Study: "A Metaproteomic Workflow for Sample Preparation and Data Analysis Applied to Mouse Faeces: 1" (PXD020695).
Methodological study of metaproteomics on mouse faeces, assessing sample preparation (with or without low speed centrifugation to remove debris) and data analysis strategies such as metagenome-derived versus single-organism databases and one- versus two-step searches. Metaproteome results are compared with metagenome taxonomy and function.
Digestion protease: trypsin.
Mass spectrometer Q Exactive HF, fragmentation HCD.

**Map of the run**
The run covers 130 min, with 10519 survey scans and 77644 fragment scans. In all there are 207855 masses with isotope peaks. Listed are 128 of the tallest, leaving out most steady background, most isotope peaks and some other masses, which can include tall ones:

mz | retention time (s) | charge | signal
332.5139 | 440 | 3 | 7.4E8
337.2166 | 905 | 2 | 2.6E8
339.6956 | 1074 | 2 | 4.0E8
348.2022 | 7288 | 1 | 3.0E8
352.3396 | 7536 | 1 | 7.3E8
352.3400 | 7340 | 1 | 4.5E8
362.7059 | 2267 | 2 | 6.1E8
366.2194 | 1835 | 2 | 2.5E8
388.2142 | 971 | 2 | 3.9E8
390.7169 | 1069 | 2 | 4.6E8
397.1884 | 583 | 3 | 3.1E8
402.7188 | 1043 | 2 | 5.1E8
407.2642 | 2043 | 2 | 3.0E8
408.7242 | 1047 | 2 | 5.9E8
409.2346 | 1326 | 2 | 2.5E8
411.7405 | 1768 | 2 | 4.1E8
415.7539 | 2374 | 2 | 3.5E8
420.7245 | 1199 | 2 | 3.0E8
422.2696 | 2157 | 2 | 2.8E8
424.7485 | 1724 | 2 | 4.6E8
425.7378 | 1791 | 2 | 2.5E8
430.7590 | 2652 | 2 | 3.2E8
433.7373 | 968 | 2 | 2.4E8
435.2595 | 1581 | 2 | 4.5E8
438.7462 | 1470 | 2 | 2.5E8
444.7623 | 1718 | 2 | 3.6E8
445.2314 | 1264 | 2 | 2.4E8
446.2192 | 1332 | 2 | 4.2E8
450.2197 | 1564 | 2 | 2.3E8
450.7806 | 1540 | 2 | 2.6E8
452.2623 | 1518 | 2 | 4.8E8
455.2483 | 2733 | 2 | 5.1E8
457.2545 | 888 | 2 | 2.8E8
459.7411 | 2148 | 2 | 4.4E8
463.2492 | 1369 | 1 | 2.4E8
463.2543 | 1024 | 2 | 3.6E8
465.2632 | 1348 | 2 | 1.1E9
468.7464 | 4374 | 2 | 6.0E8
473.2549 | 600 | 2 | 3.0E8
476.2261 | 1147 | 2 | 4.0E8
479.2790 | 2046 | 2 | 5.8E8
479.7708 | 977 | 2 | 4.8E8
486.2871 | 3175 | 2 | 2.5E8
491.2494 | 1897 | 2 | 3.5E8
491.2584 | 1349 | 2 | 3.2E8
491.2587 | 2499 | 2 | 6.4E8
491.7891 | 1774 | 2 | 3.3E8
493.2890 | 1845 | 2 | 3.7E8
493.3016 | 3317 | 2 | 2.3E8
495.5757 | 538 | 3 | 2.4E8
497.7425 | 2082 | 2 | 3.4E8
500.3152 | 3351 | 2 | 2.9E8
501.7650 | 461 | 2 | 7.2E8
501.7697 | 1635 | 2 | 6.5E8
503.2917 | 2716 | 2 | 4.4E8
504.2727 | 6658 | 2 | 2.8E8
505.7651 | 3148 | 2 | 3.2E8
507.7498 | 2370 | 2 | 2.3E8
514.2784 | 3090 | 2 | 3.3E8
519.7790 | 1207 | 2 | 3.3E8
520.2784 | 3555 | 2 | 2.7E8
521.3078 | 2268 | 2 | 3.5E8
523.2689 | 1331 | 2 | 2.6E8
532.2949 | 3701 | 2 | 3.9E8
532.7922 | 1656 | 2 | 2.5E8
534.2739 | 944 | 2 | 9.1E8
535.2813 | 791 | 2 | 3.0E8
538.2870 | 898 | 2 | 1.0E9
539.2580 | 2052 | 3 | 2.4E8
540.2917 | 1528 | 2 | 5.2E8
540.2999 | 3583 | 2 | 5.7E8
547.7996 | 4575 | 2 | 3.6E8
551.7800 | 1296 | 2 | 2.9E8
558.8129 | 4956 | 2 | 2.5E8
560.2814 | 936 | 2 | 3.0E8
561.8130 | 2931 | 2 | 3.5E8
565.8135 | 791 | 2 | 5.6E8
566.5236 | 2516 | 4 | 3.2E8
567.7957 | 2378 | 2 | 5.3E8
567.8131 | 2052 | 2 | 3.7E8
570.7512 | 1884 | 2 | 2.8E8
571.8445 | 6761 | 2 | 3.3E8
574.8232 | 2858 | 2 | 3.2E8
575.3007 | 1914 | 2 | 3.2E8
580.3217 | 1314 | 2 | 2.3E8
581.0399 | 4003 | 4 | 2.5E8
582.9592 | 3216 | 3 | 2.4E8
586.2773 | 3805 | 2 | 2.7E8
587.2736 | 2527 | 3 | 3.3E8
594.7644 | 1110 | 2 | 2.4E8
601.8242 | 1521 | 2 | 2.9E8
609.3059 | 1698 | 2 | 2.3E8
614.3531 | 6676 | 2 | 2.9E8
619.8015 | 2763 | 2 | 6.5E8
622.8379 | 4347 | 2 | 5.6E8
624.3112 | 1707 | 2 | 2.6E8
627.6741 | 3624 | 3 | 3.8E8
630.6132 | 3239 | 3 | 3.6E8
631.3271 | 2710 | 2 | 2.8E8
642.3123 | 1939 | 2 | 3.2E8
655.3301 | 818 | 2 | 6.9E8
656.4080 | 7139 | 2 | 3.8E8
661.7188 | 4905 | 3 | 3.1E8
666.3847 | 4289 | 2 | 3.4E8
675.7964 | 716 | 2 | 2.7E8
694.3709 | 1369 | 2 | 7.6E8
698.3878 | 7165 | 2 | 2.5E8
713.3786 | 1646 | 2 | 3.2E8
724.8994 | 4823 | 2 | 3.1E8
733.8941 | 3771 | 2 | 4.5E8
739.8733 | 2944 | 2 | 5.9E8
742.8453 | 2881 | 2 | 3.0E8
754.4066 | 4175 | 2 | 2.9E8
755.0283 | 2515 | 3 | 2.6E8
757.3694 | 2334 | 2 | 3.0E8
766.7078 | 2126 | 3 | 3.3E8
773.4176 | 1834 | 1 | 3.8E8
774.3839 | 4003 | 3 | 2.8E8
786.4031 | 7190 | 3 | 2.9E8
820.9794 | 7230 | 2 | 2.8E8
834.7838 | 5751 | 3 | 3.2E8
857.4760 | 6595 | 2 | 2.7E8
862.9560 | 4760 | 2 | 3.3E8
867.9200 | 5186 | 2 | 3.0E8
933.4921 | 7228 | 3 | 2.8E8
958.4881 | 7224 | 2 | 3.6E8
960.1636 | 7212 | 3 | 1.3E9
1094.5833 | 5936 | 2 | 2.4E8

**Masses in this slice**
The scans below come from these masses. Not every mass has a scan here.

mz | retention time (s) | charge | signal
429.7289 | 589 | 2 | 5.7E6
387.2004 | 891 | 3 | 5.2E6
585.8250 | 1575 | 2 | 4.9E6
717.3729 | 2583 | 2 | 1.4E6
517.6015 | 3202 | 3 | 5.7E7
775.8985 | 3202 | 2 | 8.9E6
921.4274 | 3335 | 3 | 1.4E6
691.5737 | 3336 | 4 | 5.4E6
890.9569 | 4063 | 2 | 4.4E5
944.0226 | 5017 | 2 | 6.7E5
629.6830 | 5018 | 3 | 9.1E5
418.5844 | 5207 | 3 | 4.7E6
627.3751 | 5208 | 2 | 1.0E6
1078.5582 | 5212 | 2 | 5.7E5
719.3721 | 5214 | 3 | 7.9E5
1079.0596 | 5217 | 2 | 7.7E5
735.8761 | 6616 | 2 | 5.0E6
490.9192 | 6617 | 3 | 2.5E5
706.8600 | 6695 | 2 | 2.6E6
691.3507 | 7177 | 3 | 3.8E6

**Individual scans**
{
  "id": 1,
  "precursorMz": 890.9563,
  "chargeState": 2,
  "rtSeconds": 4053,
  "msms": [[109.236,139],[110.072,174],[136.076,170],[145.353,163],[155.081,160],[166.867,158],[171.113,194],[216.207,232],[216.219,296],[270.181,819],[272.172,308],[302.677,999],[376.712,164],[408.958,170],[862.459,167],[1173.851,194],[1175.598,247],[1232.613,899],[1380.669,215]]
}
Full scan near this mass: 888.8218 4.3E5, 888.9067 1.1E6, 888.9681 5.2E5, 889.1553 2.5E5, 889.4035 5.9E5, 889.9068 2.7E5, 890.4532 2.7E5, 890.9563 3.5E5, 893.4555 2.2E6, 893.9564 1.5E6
What it could be:
1) IGVMFGPSETTTGGNALK selected as M+1 - 0.90
Fragment matches:
171.11 b2
270.18 b3
862.46 y9
1175.60 y12
1232.61 y13

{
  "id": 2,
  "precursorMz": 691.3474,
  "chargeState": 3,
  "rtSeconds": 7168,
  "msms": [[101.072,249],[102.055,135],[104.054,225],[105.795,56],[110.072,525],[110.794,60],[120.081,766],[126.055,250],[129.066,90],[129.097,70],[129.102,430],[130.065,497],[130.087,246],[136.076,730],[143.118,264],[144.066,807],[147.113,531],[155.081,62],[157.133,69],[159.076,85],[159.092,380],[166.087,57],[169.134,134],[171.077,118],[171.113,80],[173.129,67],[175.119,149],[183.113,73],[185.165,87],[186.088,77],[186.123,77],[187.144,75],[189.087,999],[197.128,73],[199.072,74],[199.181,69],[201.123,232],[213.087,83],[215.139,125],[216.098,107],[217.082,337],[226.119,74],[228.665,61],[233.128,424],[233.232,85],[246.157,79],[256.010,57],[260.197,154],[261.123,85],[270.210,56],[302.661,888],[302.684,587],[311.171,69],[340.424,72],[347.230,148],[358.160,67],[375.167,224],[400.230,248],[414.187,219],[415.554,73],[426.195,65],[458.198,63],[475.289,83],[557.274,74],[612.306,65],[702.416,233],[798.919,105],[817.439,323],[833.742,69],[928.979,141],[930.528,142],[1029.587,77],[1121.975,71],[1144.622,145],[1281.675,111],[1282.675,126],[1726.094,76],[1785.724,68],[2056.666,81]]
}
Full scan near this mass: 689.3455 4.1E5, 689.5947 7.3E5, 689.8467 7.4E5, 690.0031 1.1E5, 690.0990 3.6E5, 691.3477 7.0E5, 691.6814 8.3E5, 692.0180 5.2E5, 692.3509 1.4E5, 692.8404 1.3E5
What it could be:
1) DTPYNTVHDVLDNLQSLK - 0.99
Fragment matches:
101.07 Imm-Q
110.07 Imm-H
129.10 y1-H2O
130.09 y1-NH3
136.08 Imm-Y
147.11 y1
189.09 a2
199.07 b2-H2O
217.08 b2
260.20 y2
347.23 y3
375.17 int. PYN
475.29 y4
702.42 y6
817.44 y7
930.53 y8
1029.59 y9
1144.62 y10
1281.68 y11
1282.68 y11 isotope

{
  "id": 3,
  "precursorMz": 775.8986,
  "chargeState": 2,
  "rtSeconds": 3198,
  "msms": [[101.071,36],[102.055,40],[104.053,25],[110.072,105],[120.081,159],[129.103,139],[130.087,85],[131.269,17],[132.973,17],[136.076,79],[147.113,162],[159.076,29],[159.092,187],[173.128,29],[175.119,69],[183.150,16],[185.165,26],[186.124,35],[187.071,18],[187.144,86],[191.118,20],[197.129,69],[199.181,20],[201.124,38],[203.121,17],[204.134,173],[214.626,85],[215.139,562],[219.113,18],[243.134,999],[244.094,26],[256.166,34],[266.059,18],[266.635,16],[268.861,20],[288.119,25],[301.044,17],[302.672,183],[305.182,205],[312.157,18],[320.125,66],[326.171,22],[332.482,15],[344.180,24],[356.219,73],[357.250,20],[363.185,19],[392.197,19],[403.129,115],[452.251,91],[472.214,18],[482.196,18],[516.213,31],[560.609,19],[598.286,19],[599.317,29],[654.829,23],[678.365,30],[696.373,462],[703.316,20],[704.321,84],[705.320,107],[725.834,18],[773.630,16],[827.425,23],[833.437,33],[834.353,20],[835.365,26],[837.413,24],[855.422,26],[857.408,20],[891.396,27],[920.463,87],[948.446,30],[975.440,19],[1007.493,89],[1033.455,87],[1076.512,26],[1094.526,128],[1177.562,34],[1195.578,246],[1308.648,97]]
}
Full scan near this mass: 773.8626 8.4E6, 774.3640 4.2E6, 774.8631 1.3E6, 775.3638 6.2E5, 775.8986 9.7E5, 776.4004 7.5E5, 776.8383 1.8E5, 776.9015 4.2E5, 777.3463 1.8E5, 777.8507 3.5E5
What it could be:
1) LEITSSSHPFFTGK - 0.99
Fragment matches:
102.06 Imm-E
110.07 Imm-H
120.08 Imm-F
129.10 y1-H2O
130.09 y1-NH3
147.11 y1
159.08 int. TG
186.12 y2-H2O
204.13 y2
215.14 a2
243.13 b2
305.18 y3
326.17 int. EIT-H2O
344.18 int. EIT
356.22 b3
392.20 int. PFF
452.25 y4
598.29 y11++
599.32 y5
654.83 y12++
678.37 y6-H2O
696.37 y6
827.43 a8
833.44 y7
837.41 b8-H2O
855.42 b8
920.46 y8
1007.49 y9
1076.51 y10-H2O
1094.53 y10
1177.56 y11-H2O
1195.58 y11
1308.65 y12

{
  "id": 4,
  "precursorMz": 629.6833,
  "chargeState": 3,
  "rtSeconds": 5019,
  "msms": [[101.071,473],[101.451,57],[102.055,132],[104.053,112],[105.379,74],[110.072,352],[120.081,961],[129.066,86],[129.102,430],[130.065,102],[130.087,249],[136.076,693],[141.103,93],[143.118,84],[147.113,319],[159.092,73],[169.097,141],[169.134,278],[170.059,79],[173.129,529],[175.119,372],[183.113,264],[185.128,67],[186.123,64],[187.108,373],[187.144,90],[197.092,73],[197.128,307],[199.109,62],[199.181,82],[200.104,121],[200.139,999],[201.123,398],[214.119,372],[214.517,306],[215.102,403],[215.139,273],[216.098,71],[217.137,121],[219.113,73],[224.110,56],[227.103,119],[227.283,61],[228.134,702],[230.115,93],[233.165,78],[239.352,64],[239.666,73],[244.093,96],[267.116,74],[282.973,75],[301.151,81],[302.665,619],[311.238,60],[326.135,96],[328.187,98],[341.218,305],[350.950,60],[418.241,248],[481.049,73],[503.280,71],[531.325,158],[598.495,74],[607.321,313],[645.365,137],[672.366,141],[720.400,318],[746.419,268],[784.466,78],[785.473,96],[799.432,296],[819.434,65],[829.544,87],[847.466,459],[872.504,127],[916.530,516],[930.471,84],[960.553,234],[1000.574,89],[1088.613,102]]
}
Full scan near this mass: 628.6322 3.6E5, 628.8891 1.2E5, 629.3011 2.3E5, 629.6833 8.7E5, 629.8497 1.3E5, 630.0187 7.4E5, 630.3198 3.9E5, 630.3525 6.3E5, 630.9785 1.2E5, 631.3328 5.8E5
What it could be:
1) NLLSAQTAQITTNLTAAR - 0.99
Fragment matches:
101.07 Imm-Q
175.12 y1
200.14 a2
228.13 b2
301.15 int. AQT
341.22 b3
418.24 y4
531.33 y5
645.37 y6
746.42 y7
799.43 b8
847.47 y8
960.55 y9
1088.61 y10

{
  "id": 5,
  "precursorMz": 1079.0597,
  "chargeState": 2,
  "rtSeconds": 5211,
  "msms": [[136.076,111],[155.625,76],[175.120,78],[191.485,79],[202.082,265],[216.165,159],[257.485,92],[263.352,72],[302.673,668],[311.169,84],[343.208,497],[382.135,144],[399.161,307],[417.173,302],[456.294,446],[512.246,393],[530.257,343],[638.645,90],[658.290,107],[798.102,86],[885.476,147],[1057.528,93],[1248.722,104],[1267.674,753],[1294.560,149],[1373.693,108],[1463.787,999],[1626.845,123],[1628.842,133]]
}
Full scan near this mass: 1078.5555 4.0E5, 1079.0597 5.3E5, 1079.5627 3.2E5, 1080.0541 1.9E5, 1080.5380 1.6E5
What it could be:
1) SNNTLYPVPLGDVNTDIPAR selected as M+1 - 0.99
Fragment matches:
136.08 Imm-Y
175.12 y1
202.08 b2
343.21 y3
399.16 b4-H2O
417.17 b4
456.29 y4
512.25 b5-H2O
530.26 b5
885.48 y8
1057.53 y10
1267.67 y12
1463.79 y14
1626.85 y15

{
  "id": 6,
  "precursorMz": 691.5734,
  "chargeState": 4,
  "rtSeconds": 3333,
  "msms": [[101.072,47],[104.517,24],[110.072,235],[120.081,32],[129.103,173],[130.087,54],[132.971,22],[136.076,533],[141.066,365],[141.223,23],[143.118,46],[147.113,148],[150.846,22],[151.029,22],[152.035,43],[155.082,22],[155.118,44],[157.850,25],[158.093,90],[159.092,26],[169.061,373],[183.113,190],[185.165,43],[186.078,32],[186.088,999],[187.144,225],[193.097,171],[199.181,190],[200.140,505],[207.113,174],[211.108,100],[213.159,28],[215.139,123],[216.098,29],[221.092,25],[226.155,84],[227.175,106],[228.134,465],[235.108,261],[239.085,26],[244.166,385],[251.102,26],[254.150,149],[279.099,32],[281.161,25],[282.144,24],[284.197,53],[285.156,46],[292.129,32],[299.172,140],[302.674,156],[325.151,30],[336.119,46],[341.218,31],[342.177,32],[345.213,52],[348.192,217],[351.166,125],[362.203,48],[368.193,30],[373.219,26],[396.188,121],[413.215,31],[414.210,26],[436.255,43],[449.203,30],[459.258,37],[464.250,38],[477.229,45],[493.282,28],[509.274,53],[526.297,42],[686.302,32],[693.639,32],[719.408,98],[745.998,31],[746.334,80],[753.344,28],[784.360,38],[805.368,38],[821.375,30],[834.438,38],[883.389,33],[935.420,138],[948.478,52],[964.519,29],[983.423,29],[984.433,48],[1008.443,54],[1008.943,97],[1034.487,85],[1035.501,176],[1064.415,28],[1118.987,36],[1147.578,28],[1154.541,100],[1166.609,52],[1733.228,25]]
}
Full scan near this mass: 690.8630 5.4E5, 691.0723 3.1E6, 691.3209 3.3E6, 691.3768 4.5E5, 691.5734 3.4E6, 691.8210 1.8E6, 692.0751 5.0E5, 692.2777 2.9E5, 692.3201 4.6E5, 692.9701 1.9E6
What it could be:
1) ANLNLGYDYQHGENHSNDFINTPK selected as M+2 - 0.95
Fragment matches:
101.07 Imm-Q
110.07 Imm-H
120.08 Imm-F
129.10 y1-H2O
130.09 y1-NH3
136.08 Imm-Y
147.11 y1
158.09 a2
169.06 b2-NH3
186.09 b2
193.10 int. GY-CO
200.14 int. NL-CO
216.10 int. NT
221.09 int. GY
226.16 y2-H2O
228.13 int. NL
244.17 y2
251.10 int. YD-CO
279.10 int. YD
281.16 b3-H2O
282.14 b3-NH3
285.16 int. NLG
292.13 int. YQ
299.17 b3
336.12 int. GYD
341.22 int. LNL
342.18 int. NLN
345.21 y3
396.19 b4-NH3
413.22 b4
449.20 int. LGYD
459.26 y4
509.27 b5-NH3
526.30 b5
719.41 y6
746.00 y19+++
746.33 y19+++ isotope
805.37 y14++
834.44 y7
948.48 y8
1008.44 y17++
1008.94 y17++ isotope
1035.50 y9

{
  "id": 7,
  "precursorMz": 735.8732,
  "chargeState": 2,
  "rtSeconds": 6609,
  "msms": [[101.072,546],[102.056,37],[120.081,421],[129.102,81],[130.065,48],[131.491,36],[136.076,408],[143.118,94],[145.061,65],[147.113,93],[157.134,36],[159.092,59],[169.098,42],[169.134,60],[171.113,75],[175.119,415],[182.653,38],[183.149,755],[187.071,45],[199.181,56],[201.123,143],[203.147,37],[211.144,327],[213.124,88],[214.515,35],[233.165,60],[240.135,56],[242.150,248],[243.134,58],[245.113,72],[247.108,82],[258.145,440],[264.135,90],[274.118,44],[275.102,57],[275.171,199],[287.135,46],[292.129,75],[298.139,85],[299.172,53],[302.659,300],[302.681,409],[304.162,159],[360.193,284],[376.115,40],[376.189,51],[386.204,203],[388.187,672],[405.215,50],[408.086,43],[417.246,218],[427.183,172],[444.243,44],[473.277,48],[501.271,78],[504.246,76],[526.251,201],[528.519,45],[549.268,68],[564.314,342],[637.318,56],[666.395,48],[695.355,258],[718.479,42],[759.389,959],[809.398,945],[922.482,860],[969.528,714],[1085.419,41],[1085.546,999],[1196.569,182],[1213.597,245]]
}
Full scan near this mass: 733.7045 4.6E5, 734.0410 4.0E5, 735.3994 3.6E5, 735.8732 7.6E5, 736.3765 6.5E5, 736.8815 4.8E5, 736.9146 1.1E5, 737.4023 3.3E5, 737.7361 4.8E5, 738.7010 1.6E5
What it could be:
1) SGIQYLNMFLER - 0.99
Fragment matches:
101.07 Imm-Q
102.06 Imm-E
120.08 Imm-F
136.08 Imm-Y
143.12 int. GI-CO
145.06 b2
171.11 int. GI
175.12 y1
240.14 b3-H2O
242.15 int. IQ
243.13 int. LE
258.15 b3
264.14 int. QY-CO
287.14 y2-NH3
292.13 int. QY
299.17 int. GIQ
304.16 y2
386.20 b4
405.22 int. IQY
417.25 y3
549.27 b5
564.31 y4
695.36 y5
809.40 y6
922.48 y7
1085.55 y8
1196.57 y9-NH3
1213.60 y9

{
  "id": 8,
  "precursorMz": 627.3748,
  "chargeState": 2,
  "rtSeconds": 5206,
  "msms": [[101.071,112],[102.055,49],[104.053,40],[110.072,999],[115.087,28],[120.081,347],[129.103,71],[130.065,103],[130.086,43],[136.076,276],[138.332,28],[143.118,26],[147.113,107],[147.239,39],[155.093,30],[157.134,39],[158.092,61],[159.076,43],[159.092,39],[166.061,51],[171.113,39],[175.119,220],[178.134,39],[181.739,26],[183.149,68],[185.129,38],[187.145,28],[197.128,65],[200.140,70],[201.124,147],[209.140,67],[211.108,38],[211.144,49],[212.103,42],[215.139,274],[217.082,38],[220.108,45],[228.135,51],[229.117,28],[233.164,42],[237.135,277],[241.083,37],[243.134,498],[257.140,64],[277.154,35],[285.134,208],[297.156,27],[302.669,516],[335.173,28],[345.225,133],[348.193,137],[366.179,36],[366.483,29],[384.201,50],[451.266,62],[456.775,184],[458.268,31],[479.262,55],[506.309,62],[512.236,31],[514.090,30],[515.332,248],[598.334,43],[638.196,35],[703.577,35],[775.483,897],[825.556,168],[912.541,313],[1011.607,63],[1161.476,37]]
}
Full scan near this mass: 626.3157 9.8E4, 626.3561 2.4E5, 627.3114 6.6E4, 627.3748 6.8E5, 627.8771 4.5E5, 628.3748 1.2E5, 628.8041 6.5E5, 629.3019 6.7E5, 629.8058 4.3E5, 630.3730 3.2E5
What it could be:
1) LEVHFLGIGIR - 0.98
Fragment matches:
102.06 Imm-E
110.07 Imm-H
120.08 Imm-F
143.12 int. LG-CO
158.09 y1-NH3
171.11 int. LG
175.12 y1
201.12 int. EV-CO
209.14 int. VH-CO
211.11 int. EV-H2O
215.14 a2
228.14 int. GIG
229.12 int. EV
237.14 int. VH
243.13 b2
257.14 int. HF-CO
285.13 int. HF
345.23 y3
366.18 int. EVH
384.20 int. VHF
451.27 a4
456.78 y8++
479.26 b4
506.31 y9++
515.33 y5
775.48 y7
912.54 y8
1011.61 y9

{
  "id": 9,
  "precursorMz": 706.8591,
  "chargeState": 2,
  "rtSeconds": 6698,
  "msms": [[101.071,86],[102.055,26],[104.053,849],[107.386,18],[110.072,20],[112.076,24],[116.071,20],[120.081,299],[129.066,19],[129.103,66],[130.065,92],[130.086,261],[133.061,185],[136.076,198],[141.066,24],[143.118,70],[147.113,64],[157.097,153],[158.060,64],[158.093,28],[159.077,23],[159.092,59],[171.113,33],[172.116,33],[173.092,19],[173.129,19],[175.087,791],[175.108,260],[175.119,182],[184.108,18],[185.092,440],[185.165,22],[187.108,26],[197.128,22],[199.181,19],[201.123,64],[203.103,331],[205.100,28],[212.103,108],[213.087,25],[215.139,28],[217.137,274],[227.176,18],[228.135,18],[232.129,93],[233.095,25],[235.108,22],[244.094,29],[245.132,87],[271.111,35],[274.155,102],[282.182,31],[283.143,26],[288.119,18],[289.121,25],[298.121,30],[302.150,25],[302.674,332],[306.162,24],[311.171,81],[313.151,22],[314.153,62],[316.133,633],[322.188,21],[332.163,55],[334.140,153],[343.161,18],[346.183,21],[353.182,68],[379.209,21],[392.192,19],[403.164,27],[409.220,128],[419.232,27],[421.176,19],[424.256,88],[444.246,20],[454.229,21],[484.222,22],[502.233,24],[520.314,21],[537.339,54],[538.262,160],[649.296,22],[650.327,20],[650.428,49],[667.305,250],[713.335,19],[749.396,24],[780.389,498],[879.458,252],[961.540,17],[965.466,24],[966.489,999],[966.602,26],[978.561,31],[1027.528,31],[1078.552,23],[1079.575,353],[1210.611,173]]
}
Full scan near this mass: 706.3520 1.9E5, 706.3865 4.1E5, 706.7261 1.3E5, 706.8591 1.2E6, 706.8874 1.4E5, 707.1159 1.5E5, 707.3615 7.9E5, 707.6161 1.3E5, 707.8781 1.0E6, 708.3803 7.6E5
What it could be:
1) TTMISVLEESFR - 0.99
Fragment matches:
102.06 Imm-E
104.05 Imm-M
120.08 Imm-F
158.09 y1-NH3
173.13 int. IS-CO
175.11 a2
175.12 y1
185.09 b2-H2O
187.11 int. SV
201.12 int. IS
203.10 b2
205.10 int. TM-CO
217.14 int. MI-CO
233.10 int. TM
235.11 int. SF
245.13 int. MI
314.15 int. MIS-H2O
316.13 b3-H2O
322.19 y2
332.16 int. MIS
334.14 b3
346.18 int. TMI
392.19 y3-NH3
409.22 y3
538.26 y4
649.30 y5-H2O
667.31 y5
780.39 y6
879.46 y7
966.49 y8
1079.58 y9
1210.61 y10

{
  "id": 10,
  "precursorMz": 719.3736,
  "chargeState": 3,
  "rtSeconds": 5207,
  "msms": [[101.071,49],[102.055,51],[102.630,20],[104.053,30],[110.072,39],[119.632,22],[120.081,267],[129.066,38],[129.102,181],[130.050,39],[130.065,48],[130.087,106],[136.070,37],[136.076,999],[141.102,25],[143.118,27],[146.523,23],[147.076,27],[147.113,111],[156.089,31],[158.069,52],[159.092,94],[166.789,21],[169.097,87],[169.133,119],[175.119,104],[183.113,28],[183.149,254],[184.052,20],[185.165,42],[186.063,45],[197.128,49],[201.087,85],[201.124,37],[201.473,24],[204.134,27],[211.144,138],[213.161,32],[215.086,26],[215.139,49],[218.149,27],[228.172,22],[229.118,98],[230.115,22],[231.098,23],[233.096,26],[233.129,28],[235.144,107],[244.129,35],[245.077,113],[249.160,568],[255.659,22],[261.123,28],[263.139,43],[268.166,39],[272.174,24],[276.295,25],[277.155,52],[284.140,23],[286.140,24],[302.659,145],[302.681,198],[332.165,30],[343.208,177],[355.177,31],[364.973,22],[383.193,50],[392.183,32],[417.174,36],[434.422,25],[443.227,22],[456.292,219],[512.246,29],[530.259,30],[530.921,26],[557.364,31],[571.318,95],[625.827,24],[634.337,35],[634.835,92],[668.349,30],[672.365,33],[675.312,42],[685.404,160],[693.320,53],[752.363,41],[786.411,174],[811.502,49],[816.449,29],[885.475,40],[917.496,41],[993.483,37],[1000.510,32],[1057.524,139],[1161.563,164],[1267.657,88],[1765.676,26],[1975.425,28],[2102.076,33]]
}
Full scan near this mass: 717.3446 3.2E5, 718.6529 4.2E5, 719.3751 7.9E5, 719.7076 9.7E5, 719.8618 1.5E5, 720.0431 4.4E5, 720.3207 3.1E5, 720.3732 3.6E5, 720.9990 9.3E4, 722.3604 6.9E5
What it could be:
1) SNNTLYPVPLGDVNTDIPAR - 0.99
Fragment matches:
136.08 Imm-Y
175.12 y1
268.17 int. PLG
277.16 y5-H2O++
286.14 int. LGD
343.21 y3
383.19 int. PLGD
417.17 b4
443.23 int. NNTL
456.29 y4
512.25 b5-H2O
530.26 b5
571.32 y5
625.83 y12-NH3++
634.34 y12++
672.37 y6
675.31 b6-H2O
693.32 b6
786.41 y7
885.48 y8
1000.51 y9
1057.52 y10
1267.66 y12

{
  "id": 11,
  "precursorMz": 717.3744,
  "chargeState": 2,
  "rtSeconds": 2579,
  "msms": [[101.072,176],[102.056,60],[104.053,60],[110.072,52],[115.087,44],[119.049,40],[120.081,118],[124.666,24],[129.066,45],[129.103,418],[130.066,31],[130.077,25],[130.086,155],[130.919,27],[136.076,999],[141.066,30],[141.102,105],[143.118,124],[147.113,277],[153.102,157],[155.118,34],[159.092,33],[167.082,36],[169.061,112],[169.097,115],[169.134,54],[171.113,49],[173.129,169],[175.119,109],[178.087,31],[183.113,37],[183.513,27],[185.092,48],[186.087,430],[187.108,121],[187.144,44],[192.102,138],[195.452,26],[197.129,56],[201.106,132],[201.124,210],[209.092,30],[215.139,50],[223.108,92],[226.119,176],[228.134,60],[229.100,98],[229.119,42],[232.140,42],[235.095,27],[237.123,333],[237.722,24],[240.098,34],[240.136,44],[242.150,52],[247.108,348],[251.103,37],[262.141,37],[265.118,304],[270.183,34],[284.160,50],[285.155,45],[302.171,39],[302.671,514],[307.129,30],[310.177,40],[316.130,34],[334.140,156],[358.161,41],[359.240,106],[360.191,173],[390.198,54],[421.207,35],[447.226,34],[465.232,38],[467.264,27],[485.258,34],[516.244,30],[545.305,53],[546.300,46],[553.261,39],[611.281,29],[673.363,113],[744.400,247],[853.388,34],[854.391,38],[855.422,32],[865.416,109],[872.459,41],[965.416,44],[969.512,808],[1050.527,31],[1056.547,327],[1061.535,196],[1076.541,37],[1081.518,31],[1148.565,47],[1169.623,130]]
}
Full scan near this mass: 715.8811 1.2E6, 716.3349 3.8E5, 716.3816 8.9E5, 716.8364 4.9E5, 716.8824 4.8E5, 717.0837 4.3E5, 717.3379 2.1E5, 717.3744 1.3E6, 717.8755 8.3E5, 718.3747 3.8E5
What it could be:
1) GQVSPVFGDVQSGR selected as M+1 - 0.65
2) another sequence or form - 0.35
Fragment matches:
101.07 Imm-Q
120.08 Imm-F
169.06 b2-NH3
175.12 y1
186.09 b2
232.14 y2
285.16 b3
447.23 y4
546.30 y5
865.42 y8
1061.54 y10
1148.57 y11

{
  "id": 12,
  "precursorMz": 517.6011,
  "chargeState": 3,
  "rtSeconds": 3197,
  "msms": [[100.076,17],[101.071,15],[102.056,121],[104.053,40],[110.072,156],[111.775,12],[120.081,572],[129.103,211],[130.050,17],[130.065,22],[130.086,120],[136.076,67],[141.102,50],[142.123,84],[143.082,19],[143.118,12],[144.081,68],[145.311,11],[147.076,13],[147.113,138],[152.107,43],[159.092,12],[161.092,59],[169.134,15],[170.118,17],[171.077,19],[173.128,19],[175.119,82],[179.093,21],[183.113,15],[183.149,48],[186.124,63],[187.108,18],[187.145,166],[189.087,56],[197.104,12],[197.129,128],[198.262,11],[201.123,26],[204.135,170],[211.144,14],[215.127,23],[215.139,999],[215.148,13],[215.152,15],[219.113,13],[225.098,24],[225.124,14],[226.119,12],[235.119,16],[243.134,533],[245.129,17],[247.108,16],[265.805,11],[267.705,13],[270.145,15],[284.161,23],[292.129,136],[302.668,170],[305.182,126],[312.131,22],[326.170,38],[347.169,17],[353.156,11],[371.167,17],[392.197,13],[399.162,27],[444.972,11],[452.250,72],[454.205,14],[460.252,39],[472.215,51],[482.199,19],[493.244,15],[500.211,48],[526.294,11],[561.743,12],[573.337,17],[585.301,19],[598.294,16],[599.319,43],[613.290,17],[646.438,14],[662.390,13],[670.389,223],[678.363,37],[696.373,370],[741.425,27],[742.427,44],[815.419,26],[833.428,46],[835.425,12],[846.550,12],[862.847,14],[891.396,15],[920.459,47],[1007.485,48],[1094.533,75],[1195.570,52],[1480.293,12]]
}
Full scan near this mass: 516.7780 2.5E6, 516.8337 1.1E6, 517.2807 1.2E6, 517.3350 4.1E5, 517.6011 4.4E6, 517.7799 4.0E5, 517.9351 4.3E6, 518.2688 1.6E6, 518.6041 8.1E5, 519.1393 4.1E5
Same neutral mass as scan 3, in a different charge state and at about the same time. The peaks in common include that scan's y4, y5, y6, y7, y8, y10, y11 and y11++.
What it could be:
1) LEITSSSHPFFTGK - 0.99
Fragment matches:
102.06 Imm-E
110.07 Imm-H
120.08 Imm-F
129.10 y1-H2O
130.09 y1-NH3
147.11 y1
161.09 int. TS-CO
171.08 int. TS-H2O
186.12 y2-H2O
187.11 y2-NH3
189.09 int. TS
197.10 int. SH-CO
204.14 y2
215.14 a2
225.10 int. SH
225.12 b2-H2O
235.12 int. HP
243.13 b2
245.13 int. PF
305.18 y3
312.13 int. SSH
392.20 int. PFF
399.16 int. SSSH
452.25 y4
493.24 int. PFFT
598.29 y11++
599.32 y5
678.36 y6-H2O
696.37 y6
815.42 y7-H2O
833.43 y7
920.46 y8
1094.53 y10
1195.57 y11

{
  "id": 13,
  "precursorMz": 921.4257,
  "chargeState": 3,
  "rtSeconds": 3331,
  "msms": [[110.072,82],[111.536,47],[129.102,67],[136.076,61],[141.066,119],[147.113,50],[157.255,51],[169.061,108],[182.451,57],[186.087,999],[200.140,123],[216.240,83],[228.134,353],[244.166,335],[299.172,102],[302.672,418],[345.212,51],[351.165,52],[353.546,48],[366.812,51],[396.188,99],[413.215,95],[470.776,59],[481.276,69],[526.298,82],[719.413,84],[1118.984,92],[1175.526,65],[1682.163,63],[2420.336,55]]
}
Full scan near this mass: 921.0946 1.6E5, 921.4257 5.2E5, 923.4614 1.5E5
What it could be:
1) ANLNLGYDYQHGEN[Deamidated]HSNDFINTPK - 0.40
2) ANLNLGYDYQHGENHSN[Deamidated]DFINTPK - 0.30
3) ANLNLGYDYQ[Deamidated]HGENHSNDFINTPK - 0.10
4) another sequence or form - 0.20
Fragment matches (top candidate):
110.07 Imm-H
129.10 y1-H2O
136.08 Imm-Y
147.11 y1
169.06 b2-NH3
186.09 b2
200.14 int. NL-CO
228.13 int. NL
244.17 y2
299.17 b3
345.21 y3
396.19 b4-NH3
413.22 b4
526.30 b5
719.41 y6
1118.98 y19++
1175.53 y20++

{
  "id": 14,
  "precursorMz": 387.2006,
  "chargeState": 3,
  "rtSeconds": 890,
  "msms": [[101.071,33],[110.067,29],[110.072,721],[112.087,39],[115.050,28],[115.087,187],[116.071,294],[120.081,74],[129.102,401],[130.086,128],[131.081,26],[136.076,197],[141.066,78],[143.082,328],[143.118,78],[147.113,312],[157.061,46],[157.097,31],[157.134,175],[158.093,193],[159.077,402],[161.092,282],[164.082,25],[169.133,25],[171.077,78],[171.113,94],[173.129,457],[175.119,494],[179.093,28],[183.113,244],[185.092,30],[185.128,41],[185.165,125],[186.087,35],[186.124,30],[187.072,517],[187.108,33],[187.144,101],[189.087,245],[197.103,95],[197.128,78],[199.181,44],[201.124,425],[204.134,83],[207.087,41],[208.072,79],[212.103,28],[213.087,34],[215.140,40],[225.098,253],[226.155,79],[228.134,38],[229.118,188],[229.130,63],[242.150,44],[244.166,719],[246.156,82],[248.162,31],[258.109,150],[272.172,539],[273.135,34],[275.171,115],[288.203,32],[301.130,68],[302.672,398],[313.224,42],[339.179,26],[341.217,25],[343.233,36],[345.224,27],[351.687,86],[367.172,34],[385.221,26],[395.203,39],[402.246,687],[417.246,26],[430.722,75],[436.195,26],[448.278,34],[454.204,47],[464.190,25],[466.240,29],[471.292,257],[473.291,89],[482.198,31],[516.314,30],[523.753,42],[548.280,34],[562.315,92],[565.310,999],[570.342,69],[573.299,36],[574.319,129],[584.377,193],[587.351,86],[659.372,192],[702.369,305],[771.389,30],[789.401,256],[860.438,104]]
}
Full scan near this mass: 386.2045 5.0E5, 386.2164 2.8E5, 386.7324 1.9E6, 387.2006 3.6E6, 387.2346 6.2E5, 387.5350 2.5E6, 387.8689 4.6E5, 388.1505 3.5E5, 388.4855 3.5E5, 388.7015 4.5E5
What it could be:
1) IDAASHYGVAR - 0.99
Fragment matches:
110.07 Imm-H
112.09 Imm-R-NH3
136.08 Imm-Y
158.09 y1-NH3
175.12 y1
201.12 a2
228.13 int. GVA
229.12 b2
229.13 y2-NH3
246.16 y2
258.11 int. DAA
345.22 y3
351.69 y6++
367.17 int. AASH
385.22 y4-NH3
395.20 y7++
402.25 y4
430.72 y8++
466.24 y9++
523.75 y10++
548.28 y5-NH3
565.31 y5
702.37 y6
771.39 y7-H2O
789.40 y7
860.44 y8

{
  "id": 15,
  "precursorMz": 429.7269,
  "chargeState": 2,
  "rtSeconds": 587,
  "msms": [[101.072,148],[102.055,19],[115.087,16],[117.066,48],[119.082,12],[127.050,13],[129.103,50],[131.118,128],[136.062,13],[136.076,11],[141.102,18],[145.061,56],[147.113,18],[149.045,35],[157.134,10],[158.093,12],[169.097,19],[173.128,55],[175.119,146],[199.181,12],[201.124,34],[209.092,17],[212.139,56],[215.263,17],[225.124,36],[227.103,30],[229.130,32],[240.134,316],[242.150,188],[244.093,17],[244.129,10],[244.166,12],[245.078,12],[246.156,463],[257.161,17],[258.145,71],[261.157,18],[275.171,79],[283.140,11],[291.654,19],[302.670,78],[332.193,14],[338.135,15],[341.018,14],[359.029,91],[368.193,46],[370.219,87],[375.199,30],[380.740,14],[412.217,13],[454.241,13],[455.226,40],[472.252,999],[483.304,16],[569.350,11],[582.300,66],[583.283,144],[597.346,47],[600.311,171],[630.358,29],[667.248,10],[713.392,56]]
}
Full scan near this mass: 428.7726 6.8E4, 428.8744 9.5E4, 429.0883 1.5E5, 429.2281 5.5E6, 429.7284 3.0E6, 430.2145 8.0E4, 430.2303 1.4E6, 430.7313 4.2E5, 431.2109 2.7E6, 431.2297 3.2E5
What it could be:
1) GSLQPEAR selected as M+1 - 0.90
Fragment matches:
101.07 Imm-Q
102.06 Imm-E
117.07 a2
127.05 b2-H2O
145.06 b2
158.09 y1-NH3
173.13 int. SL-CO
175.12 y1
201.12 int. SL
209.09 int. PE-H2O
227.10 int. PE
229.13 y2-NH3
240.13 b3-H2O
242.15 int. LQ
246.16 y2
258.15 b3
291.65 y5-H2O++
368.19 b4-H2O
375.20 y3
454.24 y4-H2O
455.23 y4-NH3
472.25 y4
582.30 y5-H2O
583.28 y5-NH3
600.31 y5
713.39 y6

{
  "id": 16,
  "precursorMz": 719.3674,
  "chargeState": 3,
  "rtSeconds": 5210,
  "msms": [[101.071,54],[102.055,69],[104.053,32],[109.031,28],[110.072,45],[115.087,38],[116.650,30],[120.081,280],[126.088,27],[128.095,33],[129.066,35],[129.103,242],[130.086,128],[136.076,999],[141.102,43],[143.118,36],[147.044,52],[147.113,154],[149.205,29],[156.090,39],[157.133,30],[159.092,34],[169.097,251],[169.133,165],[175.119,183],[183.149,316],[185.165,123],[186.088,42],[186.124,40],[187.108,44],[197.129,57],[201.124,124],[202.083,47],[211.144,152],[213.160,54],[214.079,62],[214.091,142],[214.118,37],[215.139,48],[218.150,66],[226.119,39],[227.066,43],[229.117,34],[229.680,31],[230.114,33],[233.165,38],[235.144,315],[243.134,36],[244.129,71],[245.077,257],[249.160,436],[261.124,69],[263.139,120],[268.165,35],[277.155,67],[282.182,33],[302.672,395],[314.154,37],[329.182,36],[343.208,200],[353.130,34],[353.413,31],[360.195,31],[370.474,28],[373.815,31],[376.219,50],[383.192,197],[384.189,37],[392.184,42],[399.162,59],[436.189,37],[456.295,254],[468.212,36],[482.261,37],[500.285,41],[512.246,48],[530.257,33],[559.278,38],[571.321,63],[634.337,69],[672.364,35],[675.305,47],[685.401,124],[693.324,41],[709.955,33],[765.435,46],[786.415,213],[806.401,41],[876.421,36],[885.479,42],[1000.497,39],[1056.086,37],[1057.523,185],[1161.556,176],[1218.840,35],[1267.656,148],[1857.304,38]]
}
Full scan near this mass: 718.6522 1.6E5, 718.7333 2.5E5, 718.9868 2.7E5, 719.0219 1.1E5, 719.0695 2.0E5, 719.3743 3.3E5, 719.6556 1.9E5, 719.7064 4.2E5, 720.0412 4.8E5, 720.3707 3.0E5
The same precursor as scan 10 and at about the same time. The peaks in common include that scan's y5, y6, y7, y8, y9, y10, y12 and y12++.
What it could be:
1) SNNTLYPVPLGDVNTDIPAR - 0.90
Fragment matches:
136.08 Imm-Y
175.12 y1
202.08 b2
268.17 int. PLG
277.16 y5-H2O++
282.18 int. IPA
329.18 int. NTL
343.21 y3
360.20 int. YPV
383.19 int. PLGD
399.16 b4-H2O
456.30 y4
482.26 int. PLGDV
512.25 b5-H2O
530.26 b5
571.32 y5
634.34 y12++
672.36 y6
675.31 b6-H2O
693.32 b6
786.42 y7
885.48 y8
1000.50 y9
1057.52 y10
1267.66 y12

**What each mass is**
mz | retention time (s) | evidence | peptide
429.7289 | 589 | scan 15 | GSLQPEAR selected as M+1
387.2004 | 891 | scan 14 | IDAASHYGVAR
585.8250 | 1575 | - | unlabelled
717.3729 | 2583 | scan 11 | GQVSPVFGDVQSGR selected as M+1 (uncertain)
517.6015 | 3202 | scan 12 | LEITSSSHPFFTGK
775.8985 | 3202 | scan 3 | LEITSSSHPFFTGK
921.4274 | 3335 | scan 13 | ANLNLGYDYQHGEN[Deamidated]HSNDFINTPK (uncertain)
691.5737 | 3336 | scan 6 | ANLNLGYDYQHGENHSNDFINTPK selected as M+2
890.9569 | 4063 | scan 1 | IGVMFGPSETTTGGNALK selected as M+1
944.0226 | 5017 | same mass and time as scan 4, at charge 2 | NLLSAQTAQITTNLTAAR
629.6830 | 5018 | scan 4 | NLLSAQTAQITTNLTAAR
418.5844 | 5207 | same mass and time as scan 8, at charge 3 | LEVHFLGIGIR
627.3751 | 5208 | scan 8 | LEVHFLGIGIR
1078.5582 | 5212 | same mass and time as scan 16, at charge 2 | SNNTLYPVPLGDVNTDIPAR
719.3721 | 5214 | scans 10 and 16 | SNNTLYPVPLGDVNTDIPAR
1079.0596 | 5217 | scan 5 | SNNTLYPVPLGDVNTDIPAR selected as M+1
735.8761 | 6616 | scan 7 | SGIQYLNMFLER
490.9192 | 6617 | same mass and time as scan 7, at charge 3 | SGIQYLNMFLER
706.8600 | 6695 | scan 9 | TTMISVLEESFR
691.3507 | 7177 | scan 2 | DTPYNTVHDVLDNLQSLK